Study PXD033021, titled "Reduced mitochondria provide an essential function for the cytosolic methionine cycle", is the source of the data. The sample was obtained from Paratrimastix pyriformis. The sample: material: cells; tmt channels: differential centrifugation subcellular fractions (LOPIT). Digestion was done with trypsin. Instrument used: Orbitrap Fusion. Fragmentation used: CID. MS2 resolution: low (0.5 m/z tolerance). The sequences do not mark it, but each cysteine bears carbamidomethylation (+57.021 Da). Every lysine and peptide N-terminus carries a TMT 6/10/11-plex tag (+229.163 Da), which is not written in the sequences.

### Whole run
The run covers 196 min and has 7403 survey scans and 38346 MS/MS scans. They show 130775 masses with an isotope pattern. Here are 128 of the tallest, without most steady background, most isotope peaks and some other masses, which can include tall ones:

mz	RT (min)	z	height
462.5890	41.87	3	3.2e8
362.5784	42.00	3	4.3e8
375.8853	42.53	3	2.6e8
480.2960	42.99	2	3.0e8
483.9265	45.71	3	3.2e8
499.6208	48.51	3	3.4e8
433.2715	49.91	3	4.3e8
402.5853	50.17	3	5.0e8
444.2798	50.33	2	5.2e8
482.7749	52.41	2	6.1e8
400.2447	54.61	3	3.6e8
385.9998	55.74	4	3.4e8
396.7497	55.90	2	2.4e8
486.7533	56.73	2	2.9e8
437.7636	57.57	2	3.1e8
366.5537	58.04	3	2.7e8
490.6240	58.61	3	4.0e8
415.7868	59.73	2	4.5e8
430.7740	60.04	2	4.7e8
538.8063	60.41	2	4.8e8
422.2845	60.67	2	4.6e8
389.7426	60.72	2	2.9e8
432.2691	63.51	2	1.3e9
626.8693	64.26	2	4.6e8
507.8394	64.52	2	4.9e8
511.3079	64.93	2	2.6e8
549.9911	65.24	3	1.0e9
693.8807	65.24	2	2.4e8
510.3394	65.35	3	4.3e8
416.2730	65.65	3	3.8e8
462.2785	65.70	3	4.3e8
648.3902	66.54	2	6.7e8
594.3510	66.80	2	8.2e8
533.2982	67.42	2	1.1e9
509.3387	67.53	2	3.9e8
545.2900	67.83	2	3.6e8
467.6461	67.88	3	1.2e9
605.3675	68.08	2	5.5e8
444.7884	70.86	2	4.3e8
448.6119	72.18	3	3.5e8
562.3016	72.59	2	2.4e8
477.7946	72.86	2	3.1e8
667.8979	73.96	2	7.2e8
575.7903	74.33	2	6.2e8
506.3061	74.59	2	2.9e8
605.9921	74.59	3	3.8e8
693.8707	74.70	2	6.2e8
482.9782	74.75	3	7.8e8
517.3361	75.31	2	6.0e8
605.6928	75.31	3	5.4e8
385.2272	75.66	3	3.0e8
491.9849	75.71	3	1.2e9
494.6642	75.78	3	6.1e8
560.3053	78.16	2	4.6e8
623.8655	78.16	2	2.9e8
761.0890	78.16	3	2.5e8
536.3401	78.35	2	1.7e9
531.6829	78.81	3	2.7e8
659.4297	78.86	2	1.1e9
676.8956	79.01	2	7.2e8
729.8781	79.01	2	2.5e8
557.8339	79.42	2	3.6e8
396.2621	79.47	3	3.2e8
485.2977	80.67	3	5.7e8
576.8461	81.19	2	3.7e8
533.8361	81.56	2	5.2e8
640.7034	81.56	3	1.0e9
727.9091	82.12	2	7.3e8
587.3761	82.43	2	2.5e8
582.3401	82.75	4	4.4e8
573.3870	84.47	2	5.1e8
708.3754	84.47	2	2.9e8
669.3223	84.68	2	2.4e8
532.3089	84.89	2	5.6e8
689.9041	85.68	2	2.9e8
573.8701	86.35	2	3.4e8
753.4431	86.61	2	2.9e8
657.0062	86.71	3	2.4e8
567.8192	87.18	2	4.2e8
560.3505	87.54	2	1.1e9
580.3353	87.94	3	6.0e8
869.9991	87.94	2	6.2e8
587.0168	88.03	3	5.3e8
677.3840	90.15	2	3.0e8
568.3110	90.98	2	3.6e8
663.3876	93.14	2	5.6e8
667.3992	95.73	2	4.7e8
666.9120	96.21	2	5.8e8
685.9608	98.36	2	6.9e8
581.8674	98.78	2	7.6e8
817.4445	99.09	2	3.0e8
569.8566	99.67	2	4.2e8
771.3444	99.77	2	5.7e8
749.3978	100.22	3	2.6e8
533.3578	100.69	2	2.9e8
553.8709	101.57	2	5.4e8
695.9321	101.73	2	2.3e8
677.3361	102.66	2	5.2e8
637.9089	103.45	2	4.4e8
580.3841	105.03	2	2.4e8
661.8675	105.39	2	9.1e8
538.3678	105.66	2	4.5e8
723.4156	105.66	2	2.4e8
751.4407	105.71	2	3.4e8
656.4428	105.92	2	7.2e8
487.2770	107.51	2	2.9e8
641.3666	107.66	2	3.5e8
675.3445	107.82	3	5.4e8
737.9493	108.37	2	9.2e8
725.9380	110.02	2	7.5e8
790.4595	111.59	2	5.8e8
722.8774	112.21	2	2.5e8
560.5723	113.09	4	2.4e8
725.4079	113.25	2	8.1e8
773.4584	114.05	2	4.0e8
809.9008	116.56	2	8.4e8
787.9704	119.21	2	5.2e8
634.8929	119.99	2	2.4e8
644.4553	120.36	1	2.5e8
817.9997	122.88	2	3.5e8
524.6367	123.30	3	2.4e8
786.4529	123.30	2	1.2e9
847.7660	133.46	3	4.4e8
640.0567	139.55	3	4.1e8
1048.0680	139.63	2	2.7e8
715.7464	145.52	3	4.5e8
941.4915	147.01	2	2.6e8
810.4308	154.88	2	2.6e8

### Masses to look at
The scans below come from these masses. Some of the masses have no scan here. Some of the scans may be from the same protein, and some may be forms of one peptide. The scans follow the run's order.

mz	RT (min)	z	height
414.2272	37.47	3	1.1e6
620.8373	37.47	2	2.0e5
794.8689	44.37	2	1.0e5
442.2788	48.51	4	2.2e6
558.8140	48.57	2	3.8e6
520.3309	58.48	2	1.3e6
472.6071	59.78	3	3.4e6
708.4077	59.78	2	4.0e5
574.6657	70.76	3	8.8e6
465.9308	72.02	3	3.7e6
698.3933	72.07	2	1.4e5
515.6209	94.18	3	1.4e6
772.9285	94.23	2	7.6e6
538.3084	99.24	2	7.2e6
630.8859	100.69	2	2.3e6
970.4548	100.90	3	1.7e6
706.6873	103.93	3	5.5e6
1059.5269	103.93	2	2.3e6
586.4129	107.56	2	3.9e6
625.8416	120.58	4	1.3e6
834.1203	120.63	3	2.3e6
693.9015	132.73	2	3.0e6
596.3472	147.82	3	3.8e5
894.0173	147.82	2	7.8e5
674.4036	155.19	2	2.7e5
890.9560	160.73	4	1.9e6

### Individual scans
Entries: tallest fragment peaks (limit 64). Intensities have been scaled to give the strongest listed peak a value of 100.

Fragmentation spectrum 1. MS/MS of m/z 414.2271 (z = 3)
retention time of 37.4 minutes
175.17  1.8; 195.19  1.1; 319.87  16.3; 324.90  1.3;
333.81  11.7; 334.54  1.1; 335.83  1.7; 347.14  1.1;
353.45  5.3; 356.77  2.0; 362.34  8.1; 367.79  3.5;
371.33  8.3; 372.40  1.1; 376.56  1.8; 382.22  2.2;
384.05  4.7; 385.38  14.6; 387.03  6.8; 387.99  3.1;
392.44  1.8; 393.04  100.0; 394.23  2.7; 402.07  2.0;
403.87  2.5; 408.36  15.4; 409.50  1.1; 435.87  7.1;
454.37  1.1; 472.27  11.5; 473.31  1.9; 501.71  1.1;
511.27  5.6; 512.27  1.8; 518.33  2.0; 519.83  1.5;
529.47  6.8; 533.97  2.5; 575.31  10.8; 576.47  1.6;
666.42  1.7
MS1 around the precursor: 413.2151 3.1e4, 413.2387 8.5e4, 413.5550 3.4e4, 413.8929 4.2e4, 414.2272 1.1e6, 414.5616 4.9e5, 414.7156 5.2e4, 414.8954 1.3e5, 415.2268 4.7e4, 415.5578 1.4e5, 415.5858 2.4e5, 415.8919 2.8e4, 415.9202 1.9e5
Identified fragments:
* 371.33 = y3
* 518.33 = y4
* 575.31 = y5
* 385.38 = y7²⁺
* 472.27 = b2
* 529.47 = b3
* 333.81 = b4²⁺
* 362.34 = b5²⁺
* 435.87 = b6²⁺
* 533.97 = b8²⁺
* 511.27 = b3-H2O
* 408.36 = precursor-H2O³⁺
* 372.40 = y3 isotope
* 473.31 = b2 isotope
* 512.27 = b3-H2O isotope
* 576.47 = y5 isotope
Top hit: LEGHGM(+15.99)PVR
How sure: 0.99

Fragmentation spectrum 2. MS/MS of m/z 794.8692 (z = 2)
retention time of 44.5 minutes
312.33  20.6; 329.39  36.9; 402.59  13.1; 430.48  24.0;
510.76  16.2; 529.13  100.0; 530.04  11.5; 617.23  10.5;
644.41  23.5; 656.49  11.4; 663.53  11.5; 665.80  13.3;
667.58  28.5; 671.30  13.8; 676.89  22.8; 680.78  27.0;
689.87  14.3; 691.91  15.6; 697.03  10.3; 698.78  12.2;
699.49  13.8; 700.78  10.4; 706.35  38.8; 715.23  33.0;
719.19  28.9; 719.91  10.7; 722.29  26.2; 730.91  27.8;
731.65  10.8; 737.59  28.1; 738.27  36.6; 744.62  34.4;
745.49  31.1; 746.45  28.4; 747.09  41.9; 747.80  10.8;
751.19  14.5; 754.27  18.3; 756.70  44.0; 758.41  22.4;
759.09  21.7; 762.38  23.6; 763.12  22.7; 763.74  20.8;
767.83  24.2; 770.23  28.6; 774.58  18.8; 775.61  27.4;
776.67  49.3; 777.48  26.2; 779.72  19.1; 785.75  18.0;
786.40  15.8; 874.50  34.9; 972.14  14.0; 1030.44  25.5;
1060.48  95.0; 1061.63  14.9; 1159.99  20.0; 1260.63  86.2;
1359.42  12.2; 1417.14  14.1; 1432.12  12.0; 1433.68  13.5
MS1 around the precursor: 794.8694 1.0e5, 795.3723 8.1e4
Identified fragments:
* 329.39 = y3
* 529.13 = y5
* 644.41 = y6
* 715.23 = y7
* 1030.44 = y10
* 430.48 = b2
* 874.50 = b6
* 1060.48 = b8
* 1260.63 = b10
* 785.75 = precursor-H2O²⁺
* 530.04 = y5 isotope
* 1061.63 = b8 isotope
Top hit: AEEGEEADAEGPR
How sure: 0.99

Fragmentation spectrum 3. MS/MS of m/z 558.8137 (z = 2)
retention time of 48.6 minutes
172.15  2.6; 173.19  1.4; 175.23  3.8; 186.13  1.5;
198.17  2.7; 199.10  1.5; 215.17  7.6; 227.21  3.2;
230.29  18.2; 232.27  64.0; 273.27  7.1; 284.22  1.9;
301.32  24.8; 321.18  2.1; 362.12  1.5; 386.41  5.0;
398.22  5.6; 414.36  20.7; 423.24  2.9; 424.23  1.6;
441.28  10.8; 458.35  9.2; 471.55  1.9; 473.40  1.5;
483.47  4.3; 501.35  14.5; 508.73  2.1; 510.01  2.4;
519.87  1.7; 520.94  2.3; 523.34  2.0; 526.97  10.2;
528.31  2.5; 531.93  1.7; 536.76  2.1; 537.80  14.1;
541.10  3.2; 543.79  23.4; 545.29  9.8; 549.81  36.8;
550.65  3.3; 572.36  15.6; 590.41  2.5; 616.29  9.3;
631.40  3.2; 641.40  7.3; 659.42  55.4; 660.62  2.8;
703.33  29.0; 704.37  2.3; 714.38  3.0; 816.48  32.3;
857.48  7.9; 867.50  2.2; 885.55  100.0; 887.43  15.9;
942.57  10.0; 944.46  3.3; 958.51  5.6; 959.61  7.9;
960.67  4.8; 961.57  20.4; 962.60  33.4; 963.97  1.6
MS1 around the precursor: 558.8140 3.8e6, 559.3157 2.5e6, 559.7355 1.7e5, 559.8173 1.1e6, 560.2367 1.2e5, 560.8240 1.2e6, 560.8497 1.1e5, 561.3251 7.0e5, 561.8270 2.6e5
Identified fragments:
* 175.23 = y1
* 232.27 = y2
* 458.35 = y4
* 545.29 = y5
* 616.29 = y6
* 703.33 = y7
* 816.48 = y8
* 301.32 = b1
* 414.36 = b2
* 501.35 = b3
* 572.36 = b4
* 659.42 = b5
* 885.55 = b7
* 942.57 = b8
* 215.17 = y2-NH3
* 441.28 = y4-NH3
* 528.31 = y5-NH3
* 483.47 = b3-H2O
* 641.40 = b5-H2O
* 867.50 = b7-H2O
* 386.41 = a2
* 473.40 = a3
* 549.81 = precursor-H2O²⁺
* 704.37 = y7 isotope
Top hit: ALSASPEGR
How sure: 0.99

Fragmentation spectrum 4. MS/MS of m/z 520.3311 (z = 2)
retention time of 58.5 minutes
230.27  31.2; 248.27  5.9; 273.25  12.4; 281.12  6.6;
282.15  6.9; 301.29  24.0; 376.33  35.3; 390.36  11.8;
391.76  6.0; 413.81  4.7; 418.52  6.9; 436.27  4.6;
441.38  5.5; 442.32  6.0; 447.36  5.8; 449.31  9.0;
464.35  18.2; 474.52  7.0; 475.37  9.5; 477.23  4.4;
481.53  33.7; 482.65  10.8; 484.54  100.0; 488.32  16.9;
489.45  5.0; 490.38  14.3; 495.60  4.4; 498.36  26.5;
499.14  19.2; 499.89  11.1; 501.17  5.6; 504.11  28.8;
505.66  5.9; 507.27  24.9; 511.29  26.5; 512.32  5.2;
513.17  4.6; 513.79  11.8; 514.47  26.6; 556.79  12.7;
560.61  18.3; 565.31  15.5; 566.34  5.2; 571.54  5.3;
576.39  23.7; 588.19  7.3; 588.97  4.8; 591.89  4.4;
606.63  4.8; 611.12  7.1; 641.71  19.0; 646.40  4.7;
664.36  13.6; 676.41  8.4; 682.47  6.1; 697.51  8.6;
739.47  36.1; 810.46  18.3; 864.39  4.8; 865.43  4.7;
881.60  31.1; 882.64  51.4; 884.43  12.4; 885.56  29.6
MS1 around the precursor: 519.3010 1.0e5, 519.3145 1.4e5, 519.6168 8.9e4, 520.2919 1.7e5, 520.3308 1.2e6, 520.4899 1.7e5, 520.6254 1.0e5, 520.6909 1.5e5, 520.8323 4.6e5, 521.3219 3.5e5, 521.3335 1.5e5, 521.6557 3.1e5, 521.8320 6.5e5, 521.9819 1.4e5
Identified fragments: -
Top hit: no confident match

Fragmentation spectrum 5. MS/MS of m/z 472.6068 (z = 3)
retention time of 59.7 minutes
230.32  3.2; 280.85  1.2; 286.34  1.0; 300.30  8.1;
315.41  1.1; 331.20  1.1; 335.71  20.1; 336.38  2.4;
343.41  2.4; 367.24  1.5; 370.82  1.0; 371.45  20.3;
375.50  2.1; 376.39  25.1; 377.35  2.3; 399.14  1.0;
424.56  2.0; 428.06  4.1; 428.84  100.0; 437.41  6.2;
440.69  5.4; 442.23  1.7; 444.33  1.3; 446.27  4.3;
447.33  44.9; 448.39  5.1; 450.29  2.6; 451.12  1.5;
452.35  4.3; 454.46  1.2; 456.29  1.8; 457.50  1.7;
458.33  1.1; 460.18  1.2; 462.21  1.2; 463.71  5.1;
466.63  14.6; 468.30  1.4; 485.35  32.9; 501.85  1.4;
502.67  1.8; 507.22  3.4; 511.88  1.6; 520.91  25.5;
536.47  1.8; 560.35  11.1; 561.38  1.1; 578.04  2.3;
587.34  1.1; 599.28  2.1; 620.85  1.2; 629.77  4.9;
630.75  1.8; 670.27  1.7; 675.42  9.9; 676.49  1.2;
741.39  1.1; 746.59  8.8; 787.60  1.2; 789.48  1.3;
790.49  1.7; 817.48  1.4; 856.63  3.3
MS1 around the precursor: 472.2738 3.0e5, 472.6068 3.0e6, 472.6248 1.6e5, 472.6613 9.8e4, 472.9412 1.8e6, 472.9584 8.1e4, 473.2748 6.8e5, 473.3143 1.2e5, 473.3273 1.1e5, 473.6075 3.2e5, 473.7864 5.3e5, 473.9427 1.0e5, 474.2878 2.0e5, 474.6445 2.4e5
Identified fragments:
* 376.39 = y1
* 447.33 = y2
* 560.35 = y3
* 675.42 = y4
* 746.59 = y5
* 599.28 = b3
* 300.30 = b3²⁺
* 335.71 = b4²⁺
* 371.45 = b5²⁺
* 856.63 = b6
* 428.84 = b6²⁺
* 485.35 = b7²⁺
* 520.91 = b8²⁺
* 450.29 = b2-H2O
* 377.35 = y1 isotope
* 448.39 = y2 isotope
* 561.38 = y3 isotope
* 676.49 = y4 isotope
Top hit: THMAADLAK
How sure: 0.99

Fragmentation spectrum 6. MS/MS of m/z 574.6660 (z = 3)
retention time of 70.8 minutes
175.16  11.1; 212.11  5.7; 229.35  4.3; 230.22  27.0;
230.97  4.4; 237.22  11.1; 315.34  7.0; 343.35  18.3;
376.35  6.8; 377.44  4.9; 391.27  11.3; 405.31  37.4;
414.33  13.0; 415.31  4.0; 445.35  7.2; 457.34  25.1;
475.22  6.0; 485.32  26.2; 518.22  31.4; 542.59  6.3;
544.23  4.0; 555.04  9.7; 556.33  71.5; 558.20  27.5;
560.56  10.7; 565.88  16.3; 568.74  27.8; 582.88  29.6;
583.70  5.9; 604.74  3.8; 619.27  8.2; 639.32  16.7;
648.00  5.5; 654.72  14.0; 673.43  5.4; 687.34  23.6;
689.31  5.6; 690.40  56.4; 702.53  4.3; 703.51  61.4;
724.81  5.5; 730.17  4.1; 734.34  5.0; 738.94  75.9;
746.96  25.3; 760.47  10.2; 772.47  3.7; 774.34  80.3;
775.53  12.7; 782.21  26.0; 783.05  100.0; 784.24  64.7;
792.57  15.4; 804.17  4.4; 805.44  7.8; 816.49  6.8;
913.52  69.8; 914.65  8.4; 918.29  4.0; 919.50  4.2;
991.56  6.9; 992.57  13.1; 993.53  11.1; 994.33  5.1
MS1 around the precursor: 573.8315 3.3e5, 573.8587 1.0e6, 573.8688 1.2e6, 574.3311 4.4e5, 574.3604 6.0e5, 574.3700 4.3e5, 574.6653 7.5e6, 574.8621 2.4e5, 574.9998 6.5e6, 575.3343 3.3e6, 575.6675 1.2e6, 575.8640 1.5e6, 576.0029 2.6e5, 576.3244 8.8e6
Identified fragments:
* 175.16 = y1
* 558.20 = y5
* 687.34 = y6
* 816.49 = y7
* 913.52 = y8
* 619.27 = y11²⁺
* 654.72 = y12²⁺
* 690.40 = y13²⁺
* 343.35 = b1
* 414.33 = b2
* 485.32 = b3
* 556.33 = b4
* 405.31 = b6²⁺
* 518.22 = b8²⁺
* 582.88 = b9²⁺
* 639.32 = b10²⁺
* 703.51 = b11²⁺
* 738.94 = b12²⁺
* 774.34 = b13²⁺
* 792.57 = b6-NH3
* 315.34 = a1
* 457.34 = a3 or y8²⁺
* 568.74 = precursor-H2O³⁺
* 415.31 = b2 isotope
* 914.65 = y8 isotope
Top hit: LAAAPRPEELQAAR
How sure: 0.99

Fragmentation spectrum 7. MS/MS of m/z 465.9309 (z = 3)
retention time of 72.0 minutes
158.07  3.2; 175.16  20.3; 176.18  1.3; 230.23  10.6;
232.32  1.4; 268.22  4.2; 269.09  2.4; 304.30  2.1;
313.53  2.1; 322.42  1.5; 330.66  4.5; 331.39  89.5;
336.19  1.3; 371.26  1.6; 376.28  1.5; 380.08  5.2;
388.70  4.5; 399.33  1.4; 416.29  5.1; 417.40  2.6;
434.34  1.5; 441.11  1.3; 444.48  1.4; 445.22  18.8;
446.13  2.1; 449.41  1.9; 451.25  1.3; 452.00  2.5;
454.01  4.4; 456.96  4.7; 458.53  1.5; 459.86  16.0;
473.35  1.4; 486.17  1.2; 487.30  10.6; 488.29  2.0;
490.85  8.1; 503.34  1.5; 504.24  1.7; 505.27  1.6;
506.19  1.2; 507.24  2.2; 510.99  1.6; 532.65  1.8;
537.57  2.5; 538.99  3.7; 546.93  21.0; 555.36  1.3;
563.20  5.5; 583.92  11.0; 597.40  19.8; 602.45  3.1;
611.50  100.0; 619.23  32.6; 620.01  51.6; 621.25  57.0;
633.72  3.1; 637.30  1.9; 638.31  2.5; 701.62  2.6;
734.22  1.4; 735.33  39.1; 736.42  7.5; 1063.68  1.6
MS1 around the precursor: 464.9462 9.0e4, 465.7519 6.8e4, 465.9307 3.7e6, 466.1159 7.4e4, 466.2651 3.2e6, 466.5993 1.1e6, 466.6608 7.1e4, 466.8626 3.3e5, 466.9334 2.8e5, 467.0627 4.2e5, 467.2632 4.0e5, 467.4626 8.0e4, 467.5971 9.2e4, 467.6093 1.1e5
Identified fragments:
* 175.16 = y1
* 304.30 = y2
* 331.39 = y3²⁺
* 388.70 = y4²⁺
* 490.85 = y6²⁺
* 416.29 = b1
* 563.20 = b2
* 620.01 = b3
* 735.33 = b4
* 546.93 = b5²⁺
* 611.50 = b6²⁺
* 158.07 = y1-NH3
* 459.86 = precursor-H2O³⁺
* 736.42 = b4 isotope
Top hit: WFGDKER
How sure: 0.95

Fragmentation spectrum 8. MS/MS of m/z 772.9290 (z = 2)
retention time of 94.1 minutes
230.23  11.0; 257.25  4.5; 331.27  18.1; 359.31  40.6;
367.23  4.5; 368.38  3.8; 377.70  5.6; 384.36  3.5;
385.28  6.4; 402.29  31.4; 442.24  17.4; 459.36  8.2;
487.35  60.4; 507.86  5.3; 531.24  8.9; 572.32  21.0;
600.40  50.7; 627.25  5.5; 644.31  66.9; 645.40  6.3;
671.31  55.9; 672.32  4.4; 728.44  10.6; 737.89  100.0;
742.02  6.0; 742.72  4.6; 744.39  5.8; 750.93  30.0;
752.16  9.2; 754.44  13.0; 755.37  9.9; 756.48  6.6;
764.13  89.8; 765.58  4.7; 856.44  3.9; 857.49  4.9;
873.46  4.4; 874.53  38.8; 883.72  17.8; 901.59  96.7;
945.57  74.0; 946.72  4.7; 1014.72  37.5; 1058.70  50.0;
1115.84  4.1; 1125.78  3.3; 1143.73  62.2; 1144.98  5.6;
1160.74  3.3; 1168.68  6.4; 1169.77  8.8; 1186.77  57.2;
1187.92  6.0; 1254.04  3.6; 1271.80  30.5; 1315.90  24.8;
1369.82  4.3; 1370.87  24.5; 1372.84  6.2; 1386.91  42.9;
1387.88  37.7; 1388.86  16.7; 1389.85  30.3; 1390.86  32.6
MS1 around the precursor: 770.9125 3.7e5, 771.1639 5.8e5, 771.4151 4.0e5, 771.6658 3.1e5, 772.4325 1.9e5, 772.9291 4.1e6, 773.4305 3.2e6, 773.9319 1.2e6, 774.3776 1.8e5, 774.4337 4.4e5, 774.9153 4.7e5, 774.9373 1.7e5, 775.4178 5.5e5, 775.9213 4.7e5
Identified fragments:
* 402.29 = y3
* 531.24 = y4
* 644.31 = y5
* 874.53 = y7
* 945.57 = y8
* 1058.70 = y9
* 1186.77 = y10
* 359.31 = b1
* 487.35 = b2
* 600.40 = b3
* 901.59 = b6
* 1014.72 = b7
* 1143.73 = b8
* 1271.80 = b9
* 1370.87 = b10
* 257.25 = y2-NH3
* 384.36 = y3-H2O
* 385.28 = y3-NH3
* 857.49 = y7-NH3
* 1168.68 = y10-H2O
* 1169.77 = y10-NH3
* 754.44 = b5-H2O
* 1125.78 = b8-H2O
* 331.27 = a1
* 459.36 = a2
* 572.32 = a3
* 764.13 = precursor-H2O²⁺
* 645.40 = y5 isotope
* 946.72 = y8 isotope
* 1187.92 = y10 isotope
Top hit: EQLATELEQVR
How sure: 0.99

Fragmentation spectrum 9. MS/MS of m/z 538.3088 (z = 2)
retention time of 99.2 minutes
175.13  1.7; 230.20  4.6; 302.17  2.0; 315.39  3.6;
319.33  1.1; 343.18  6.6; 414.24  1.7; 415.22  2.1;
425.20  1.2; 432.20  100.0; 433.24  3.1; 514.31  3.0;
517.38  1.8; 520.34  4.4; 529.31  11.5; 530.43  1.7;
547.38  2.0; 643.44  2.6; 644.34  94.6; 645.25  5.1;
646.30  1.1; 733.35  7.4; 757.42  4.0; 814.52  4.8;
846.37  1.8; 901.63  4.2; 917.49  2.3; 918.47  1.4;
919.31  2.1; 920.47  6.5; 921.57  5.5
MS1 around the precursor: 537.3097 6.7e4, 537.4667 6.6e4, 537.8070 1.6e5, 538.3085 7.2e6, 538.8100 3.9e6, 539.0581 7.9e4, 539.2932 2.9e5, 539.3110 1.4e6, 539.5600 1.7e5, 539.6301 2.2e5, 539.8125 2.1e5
Identified fragments:
* 175.13 = y1
* 432.20 = y4
* 733.35 = y6
* 343.18 = b1
* 644.34 = b3
* 757.42 = b4
* 814.52 = b5
* 901.63 = b6
* 414.24 = y4-H2O
* 415.22 = y4-NH3
* 315.39 = a1
* 433.24 = y4 isotope
* 645.25 = b3 isotope
Top hit: IWDLGSR
How sure: 0.99

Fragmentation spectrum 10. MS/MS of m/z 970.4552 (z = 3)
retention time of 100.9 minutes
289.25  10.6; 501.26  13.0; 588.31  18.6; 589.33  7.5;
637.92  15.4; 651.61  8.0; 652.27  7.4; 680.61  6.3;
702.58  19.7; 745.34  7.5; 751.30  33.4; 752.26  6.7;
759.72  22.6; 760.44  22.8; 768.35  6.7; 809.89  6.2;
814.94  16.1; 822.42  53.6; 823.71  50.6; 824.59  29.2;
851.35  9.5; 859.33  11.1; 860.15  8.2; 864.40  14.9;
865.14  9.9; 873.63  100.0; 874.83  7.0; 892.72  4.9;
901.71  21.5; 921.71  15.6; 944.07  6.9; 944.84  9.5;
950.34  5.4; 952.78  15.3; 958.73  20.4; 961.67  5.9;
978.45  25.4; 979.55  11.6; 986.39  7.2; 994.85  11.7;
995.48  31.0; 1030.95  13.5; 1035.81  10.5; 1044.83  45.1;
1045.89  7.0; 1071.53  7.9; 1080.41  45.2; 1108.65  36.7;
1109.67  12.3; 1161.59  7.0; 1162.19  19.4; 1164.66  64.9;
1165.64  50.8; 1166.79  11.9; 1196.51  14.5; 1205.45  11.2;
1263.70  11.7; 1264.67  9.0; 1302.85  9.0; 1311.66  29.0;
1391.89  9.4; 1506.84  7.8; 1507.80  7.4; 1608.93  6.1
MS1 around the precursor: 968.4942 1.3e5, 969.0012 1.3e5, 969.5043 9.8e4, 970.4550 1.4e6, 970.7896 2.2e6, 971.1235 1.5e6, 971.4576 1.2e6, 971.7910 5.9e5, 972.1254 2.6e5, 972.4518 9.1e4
Identified fragments:
* 289.25 = y3
* 501.26 = y5
* 588.31 = y6
* 751.30 = y7
* 822.42 = y8
* 921.71 = y9
* 978.45 = y10
* 1164.66 = y11
* 1263.70 = y12
* 1391.89 = y13
* 1506.84 = y14
* 901.71 = y17²⁺
* 1108.65 = b7
* 702.58 = b10²⁺
* 823.71 = b12²⁺
* 873.63 = b13²⁺
* 994.85 = b15²⁺
* 1044.83 = b16²⁺
* 1080.41 = b17²⁺
* 1161.59 = b18²⁺
* 1205.45 = b19²⁺
* 892.72 = y17-H2O²⁺
* 814.94 = b12-H2O²⁺
* 1035.81 = b16-H2O²⁺
* 1302.85 = b9 or b21-NH3²⁺
* 752.26 = y7 isotope
* 979.55 = y10 isotope
* 1109.67 = b7 isotope
* 1264.67 = y12 isotope
* 1507.80 = y14 isotope
Top hit: QCVQTFDGHTDQVWGVAYSPDGGR
How sure: 0.99

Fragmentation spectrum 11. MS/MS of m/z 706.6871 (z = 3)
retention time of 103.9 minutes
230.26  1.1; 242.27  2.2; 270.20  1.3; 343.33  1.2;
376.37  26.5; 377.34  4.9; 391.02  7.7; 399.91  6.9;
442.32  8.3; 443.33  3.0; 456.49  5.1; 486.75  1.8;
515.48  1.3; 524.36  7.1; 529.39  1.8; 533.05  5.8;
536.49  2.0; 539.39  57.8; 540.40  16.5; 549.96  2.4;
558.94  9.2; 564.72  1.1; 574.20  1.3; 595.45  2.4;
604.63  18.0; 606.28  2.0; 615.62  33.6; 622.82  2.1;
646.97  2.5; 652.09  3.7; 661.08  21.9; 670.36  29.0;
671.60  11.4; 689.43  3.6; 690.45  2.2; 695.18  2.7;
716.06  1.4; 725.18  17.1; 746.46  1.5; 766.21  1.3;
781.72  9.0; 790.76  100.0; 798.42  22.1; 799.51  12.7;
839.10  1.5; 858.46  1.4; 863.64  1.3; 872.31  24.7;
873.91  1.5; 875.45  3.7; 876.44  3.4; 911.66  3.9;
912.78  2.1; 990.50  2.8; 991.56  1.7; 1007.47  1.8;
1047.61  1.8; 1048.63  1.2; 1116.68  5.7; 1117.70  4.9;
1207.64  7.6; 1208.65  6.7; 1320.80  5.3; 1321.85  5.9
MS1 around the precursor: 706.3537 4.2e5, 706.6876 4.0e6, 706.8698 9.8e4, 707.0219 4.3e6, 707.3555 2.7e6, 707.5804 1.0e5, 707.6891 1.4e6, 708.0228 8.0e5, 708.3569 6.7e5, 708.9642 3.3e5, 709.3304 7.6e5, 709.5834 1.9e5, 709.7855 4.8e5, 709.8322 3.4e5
Identified fragments:
* 376.37 = y1
* 539.39 = y2
* 670.36 = y3
* 798.42 = y4
* 399.91 = y4²⁺
* 911.66 = y5
* 456.49 = y5²⁺
* 442.32 = b2
* 689.43 = b4
* 875.45 = b6
* 990.50 = b7
* 1047.61 = b8
* 524.36 = b8²⁺
* 1207.64 = b9
* 604.63 = b9²⁺
* 1320.80 = b10
* 661.08 = b10²⁺
* 725.18 = b11²⁺
* 790.76 = b12²⁺
* 872.31 = b13²⁺
* 595.45 = b9-H2O²⁺
* 652.09 = b10-H2O²⁺
* 781.72 = b12-H2O²⁺
* 377.34 = y1 isotope
* 443.33 = b2 isotope
* 540.40 = y2 isotope
* 799.51 = y4 isotope
* 912.78 = y5 isotope
* 991.56 = b7 isotope
* 1048.63 = b8 isotope
* 1208.65 = b9 isotope
Top hit: LVSCGEDGCIQMYK
How sure: 0.99

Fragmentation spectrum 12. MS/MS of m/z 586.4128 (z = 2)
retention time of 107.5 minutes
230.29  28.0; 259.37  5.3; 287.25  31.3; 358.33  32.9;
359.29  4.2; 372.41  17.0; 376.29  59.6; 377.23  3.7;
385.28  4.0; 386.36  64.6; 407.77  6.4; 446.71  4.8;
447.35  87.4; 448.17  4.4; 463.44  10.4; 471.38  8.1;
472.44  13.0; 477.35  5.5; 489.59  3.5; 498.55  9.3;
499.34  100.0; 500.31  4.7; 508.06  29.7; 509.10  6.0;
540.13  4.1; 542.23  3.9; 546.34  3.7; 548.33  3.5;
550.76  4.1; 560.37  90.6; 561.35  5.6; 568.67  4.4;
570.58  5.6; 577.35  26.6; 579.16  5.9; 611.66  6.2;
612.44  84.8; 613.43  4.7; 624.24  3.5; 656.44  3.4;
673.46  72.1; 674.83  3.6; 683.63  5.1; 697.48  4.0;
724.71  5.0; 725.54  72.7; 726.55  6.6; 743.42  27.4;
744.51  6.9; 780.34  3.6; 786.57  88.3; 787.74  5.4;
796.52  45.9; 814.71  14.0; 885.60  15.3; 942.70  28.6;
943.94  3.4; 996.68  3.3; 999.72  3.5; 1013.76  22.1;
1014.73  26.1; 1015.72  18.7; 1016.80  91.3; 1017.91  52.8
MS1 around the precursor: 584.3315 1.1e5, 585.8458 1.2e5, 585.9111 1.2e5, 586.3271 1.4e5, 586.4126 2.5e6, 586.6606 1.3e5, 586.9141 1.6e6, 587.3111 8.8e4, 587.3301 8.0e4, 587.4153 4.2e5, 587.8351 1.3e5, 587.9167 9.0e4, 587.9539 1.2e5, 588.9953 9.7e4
Identified fragments:
* 376.29 = y1
* 447.35 = y2
* 560.37 = y3
* 673.46 = y4
* 786.57 = y5
* 885.60 = y6
* 287.25 = b1
* 386.36 = b2
* 499.34 = b3
* 612.44 = b4
* 725.54 = b5
* 796.52 = b6
* 656.44 = y4-NH3
* 471.38 = a3
* 697.48 = a5
* 358.33 = a2 or y1-H2O
* 577.35 = precursor-H2O²⁺
* 377.23 = y1 isotope
* 448.17 = y2 isotope
* 500.31 = b3 isotope
* 561.35 = y3 isotope
* 613.43 = b4 isotope
* 726.55 = b5 isotope
* 787.74 = y5 isotope
Top hit: GVLLLAK
How sure: 0.99

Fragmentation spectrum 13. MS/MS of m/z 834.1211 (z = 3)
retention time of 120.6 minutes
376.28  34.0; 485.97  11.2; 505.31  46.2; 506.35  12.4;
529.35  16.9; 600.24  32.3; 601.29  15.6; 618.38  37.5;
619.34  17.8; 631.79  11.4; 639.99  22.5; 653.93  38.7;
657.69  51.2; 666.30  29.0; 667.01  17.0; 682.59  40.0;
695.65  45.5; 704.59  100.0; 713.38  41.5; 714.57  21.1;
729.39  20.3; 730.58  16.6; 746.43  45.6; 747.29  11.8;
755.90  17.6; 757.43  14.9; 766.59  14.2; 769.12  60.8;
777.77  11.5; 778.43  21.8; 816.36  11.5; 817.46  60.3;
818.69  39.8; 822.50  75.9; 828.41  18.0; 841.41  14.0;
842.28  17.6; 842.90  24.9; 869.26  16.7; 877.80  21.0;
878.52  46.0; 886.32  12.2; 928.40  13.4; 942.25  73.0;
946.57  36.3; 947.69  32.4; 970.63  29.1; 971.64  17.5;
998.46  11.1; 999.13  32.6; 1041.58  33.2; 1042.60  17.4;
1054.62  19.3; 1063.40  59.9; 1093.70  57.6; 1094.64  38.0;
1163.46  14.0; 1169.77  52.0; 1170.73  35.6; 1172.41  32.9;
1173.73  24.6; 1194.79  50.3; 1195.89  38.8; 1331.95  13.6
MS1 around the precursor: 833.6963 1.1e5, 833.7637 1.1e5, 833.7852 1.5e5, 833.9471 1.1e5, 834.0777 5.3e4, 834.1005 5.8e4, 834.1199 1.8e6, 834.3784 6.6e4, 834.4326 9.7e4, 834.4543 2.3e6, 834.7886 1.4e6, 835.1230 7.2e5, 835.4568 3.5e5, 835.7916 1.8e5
Identified fragments:
* 376.28 = y1
* 505.31 = y2
* 618.38 = y3
* 746.43 = y4
* 817.46 = y5
* 946.57 = y6
* 1093.70 = y7
* 1194.79 = y8
* 666.30 = y9²⁺
* 529.35 = b3
* 600.24 = b4
* 713.38 = b5
* 841.41 = b6
* 970.63 = b7
* 485.97 = b7²⁺
* 1041.58 = b8
* 1169.77 = b9
* 653.93 = b10²⁺
* 704.59 = b11²⁺
* 777.77 = b12²⁺
* 842.90 = b13²⁺
* 877.80 = b14²⁺
* 942.25 = b15²⁺
* 998.46 = b16²⁺
* 1063.40 = b17²⁺
* 729.39 = y4-NH3
* 828.41 = precursor-H2O³⁺
* 506.35 = y2 isotope
* 601.29 = b4 isotope
* 619.34 = y3 isotope
* 714.57 = b5 isotope
* 747.29 = y4 isotope
* 971.64 = b7 isotope
* 1042.60 = b8 isotope
* 1094.64 = y7 isotope
* 1170.73 = b9 isotope
* 1195.89 = y8 isotope
Top hit: EVAALQEAQHTFEAQLEK
How sure: 0.99

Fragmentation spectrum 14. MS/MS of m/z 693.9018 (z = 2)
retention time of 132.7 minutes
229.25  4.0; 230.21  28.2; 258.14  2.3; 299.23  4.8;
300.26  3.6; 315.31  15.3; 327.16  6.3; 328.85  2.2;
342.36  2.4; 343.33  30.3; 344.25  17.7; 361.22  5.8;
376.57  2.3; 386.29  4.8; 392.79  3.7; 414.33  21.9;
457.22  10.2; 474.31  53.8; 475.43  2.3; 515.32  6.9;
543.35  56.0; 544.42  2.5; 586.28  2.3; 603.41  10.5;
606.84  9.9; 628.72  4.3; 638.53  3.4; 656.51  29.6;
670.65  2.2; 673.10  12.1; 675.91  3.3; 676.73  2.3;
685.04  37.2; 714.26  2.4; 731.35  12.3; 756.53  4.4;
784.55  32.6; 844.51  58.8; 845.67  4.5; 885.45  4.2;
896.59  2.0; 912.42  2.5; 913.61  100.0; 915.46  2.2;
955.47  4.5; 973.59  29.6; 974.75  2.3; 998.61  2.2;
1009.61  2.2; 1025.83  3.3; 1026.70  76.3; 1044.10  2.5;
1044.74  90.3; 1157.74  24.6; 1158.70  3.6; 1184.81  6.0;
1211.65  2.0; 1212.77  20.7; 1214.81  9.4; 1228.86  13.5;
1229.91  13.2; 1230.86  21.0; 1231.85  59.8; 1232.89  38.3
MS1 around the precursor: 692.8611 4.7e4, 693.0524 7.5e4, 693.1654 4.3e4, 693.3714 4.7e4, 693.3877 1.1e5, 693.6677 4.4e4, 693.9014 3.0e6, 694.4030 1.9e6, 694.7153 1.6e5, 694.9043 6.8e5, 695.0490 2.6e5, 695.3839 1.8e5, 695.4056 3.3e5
Identified fragments:
* 361.22 = y2
* 474.31 = y3
* 603.41 = y4
* 731.35 = y5
* 844.51 = y6
* 973.59 = y7
* 1044.74 = y8
* 343.33 = b1
* 414.33 = b2
* 543.35 = b3
* 656.51 = b4
* 784.55 = b5
* 913.61 = b6
* 1026.70 = b7
* 1212.77 = b8
* 586.28 = y4-NH3
* 638.53 = b4-H2O
* 896.59 = b6-NH3
* 1009.61 = b7-NH3
* 315.31 = a1
* 386.29 = a2
* 515.32 = a3
* 756.53 = a5
* 1184.81 = a8
* 685.04 = precursor-H2O²⁺
* 475.43 = y3 isotope
* 544.42 = b3 isotope
* 845.67 = y6 isotope
* 974.75 = y7 isotope
Top hit: LAELQELWR
How sure: 0.99

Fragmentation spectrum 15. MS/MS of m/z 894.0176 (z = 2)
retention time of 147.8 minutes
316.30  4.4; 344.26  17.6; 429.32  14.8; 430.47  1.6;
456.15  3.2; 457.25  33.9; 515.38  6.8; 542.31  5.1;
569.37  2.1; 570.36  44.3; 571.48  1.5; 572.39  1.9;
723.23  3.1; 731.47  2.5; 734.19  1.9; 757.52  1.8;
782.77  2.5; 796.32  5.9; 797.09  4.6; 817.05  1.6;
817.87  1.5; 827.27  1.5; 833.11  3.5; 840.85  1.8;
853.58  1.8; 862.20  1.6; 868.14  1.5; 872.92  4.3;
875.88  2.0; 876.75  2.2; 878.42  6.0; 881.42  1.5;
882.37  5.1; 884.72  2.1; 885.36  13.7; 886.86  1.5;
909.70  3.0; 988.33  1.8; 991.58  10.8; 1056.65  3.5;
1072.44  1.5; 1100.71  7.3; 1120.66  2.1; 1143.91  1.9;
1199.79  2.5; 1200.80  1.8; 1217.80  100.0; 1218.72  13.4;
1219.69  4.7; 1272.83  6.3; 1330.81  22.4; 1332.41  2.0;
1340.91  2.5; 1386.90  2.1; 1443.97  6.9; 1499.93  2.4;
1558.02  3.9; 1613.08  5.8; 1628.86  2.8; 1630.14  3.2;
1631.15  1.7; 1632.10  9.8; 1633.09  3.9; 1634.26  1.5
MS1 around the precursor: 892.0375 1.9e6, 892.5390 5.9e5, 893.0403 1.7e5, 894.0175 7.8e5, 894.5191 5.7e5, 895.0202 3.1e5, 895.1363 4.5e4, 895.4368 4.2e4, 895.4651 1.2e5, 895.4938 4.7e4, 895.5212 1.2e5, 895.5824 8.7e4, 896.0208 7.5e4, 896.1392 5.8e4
Identified fragments:
* 515.38 = y4
* 731.47 = y6
* 878.42 = y7
* 991.58 = y8
* 1120.66 = y9
* 1217.80 = y10
* 1330.81 = y11
* 1443.97 = y12
* 344.26 = b1
* 457.25 = b2
* 570.36 = b3
* 909.70 = b6
* 1056.65 = b7
* 1272.83 = b9
* 1386.90 = b10
* 1499.93 = b11
* 1613.08 = b12
* 1199.79 = y10-H2O
* 316.30 = a1
* 429.32 = a2
* 542.31 = a3
* 885.36 = precursor-H2O²⁺
* 571.48 = b3 isotope
* 1218.72 = y10 isotope
Top hit: NIIPEIFSENIIR
How sure: 0.99

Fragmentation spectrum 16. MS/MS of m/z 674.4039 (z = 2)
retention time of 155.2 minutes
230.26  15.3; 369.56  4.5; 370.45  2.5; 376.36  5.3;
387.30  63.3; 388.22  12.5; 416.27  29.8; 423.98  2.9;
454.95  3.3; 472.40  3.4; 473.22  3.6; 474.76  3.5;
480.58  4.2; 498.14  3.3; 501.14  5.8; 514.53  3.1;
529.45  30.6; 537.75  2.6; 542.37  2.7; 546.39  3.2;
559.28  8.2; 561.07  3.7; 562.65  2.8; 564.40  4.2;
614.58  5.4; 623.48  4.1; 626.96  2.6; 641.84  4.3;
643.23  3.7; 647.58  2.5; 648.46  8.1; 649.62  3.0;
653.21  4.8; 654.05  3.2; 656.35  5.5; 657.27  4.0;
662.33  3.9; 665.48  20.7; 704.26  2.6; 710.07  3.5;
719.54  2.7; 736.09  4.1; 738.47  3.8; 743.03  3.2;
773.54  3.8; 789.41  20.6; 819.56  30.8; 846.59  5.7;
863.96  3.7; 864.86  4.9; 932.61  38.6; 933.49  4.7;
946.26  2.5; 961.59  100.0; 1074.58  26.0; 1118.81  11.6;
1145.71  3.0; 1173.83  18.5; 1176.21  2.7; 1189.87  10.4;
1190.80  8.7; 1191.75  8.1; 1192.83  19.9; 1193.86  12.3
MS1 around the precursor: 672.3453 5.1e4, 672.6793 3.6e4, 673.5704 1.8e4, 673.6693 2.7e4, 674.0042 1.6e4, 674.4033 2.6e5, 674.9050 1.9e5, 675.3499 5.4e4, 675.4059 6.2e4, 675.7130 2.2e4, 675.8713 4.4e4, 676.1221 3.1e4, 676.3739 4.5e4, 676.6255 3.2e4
Identified fragments:
* 387.30 = y3
* 559.28 = y5
* 819.56 = y7
* 932.61 = y8
* 416.27 = b1
* 529.45 = b2
* 789.41 = b4
* 846.59 = b5
* 961.59 = b6
* 1074.58 = b7
* 1173.83 = b8
* 542.37 = y5-NH3
* 648.46 = a3
* 1145.71 = a8
* 665.48 = precursor-H2O²⁺
* 933.49 = y8 isotope
Top hit: WLFLGDLVR
How sure: 0.95

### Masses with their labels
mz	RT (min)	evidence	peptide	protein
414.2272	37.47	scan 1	LEGHGM(+15.99)PVR	WD repeat protein 61 (A0ABQ8UQR9)
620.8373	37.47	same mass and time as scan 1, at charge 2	LEGHGM(+15.99)PVR	WD repeat protein 61 (A0ABQ8UQR9)
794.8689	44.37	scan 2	AEEGEEADAEGPR	MFS-type transporter (A0ABQ8UQ13)
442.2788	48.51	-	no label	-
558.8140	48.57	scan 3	ALSASPEGR	WD repeat protein 61 (A0ABQ8UQR9)
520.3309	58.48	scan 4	no label	-
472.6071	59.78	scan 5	THMAADLAK	Uncharacterized protein (A0ABQ8UGV2)
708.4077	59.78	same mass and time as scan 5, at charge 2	THMAADLAK	Uncharacterized protein (A0ABQ8UGV2)
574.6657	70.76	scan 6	LAAAPRPEELQAAR	Uncharacterized protein (A0ABQ8UGV2)
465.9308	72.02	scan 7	WFGDKER	MFS-type transporter (A0ABQ8UQ13)
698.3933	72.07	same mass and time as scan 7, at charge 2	WFGDKER	MFS-type transporter (A0ABQ8UQ13)
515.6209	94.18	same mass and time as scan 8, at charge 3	EQLATELEQVR	Uncharacterized protein (A0ABQ8UGV2)
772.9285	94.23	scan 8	EQLATELEQVR	Uncharacterized protein (A0ABQ8UGV2)
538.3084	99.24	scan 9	IWDLGSR	WD repeat protein 61 (A0ABQ8UQR9)
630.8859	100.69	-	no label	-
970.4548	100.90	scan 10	QCVQTFDGHTDQVWGVAYSPDGGR	WD repeat protein 61 (A0ABQ8UQR9)
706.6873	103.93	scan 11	LVSCGEDGCIQMYK	WD repeat protein 61 (A0ABQ8UQR9)
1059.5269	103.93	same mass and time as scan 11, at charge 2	LVSCGEDGCIQMYK	WD repeat protein 61 (A0ABQ8UQR9)
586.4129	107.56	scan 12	GVLLLAK	MFS-type transporter (A0ABQ8UQ13)
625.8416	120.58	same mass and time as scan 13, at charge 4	EVAALQEAQHTFEAQLEK	Uncharacterized protein (A0ABQ8UGV2)
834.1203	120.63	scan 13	EVAALQEAQHTFEAQLEK	Uncharacterized protein (A0ABQ8UGV2)
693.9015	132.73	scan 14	LAELQELWR	MFS-type transporter (A0ABQ8UQ13)
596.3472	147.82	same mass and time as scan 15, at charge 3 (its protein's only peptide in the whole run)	NIIPEIFSENIIR	Palmitoyltransferase (A0ABQ8UQ12) (rests on one peptide)
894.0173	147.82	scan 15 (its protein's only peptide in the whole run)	NIIPEIFSENIIR	Palmitoyltransferase (A0ABQ8UQ12) (rests on one peptide)
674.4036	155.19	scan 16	WLFLGDLVR	Uncharacterized protein (A0ABQ8UGV2)
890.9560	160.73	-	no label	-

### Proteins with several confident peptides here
- Scans 1, 3, 9, 10 and 11: 5 peptides of WD repeat protein 61 (PAPYR_2648, A0ABQ8UQR9). These scans cover residues 188-196, 239-247 and 260-304 of its 305 residues.
- Scans 2, 7, 12 and 14: 4 peptides of MFS-type transporter (PAPYR_2293, A0ABQ8UQ13). These scans cover residues 132-138, 972-978, 1922-1930 and 1952-1964 of its 2582 residues.
- Scans 5, 6, 8, 13 and 16: 5 peptides of Uncharacterized protein (PAPYR_6897, A0ABQ8UGV2). These scans cover residues 436-444, 1597-1610, 1681-1691, 1861-1869 and 1962-1979 of its 2137 residues.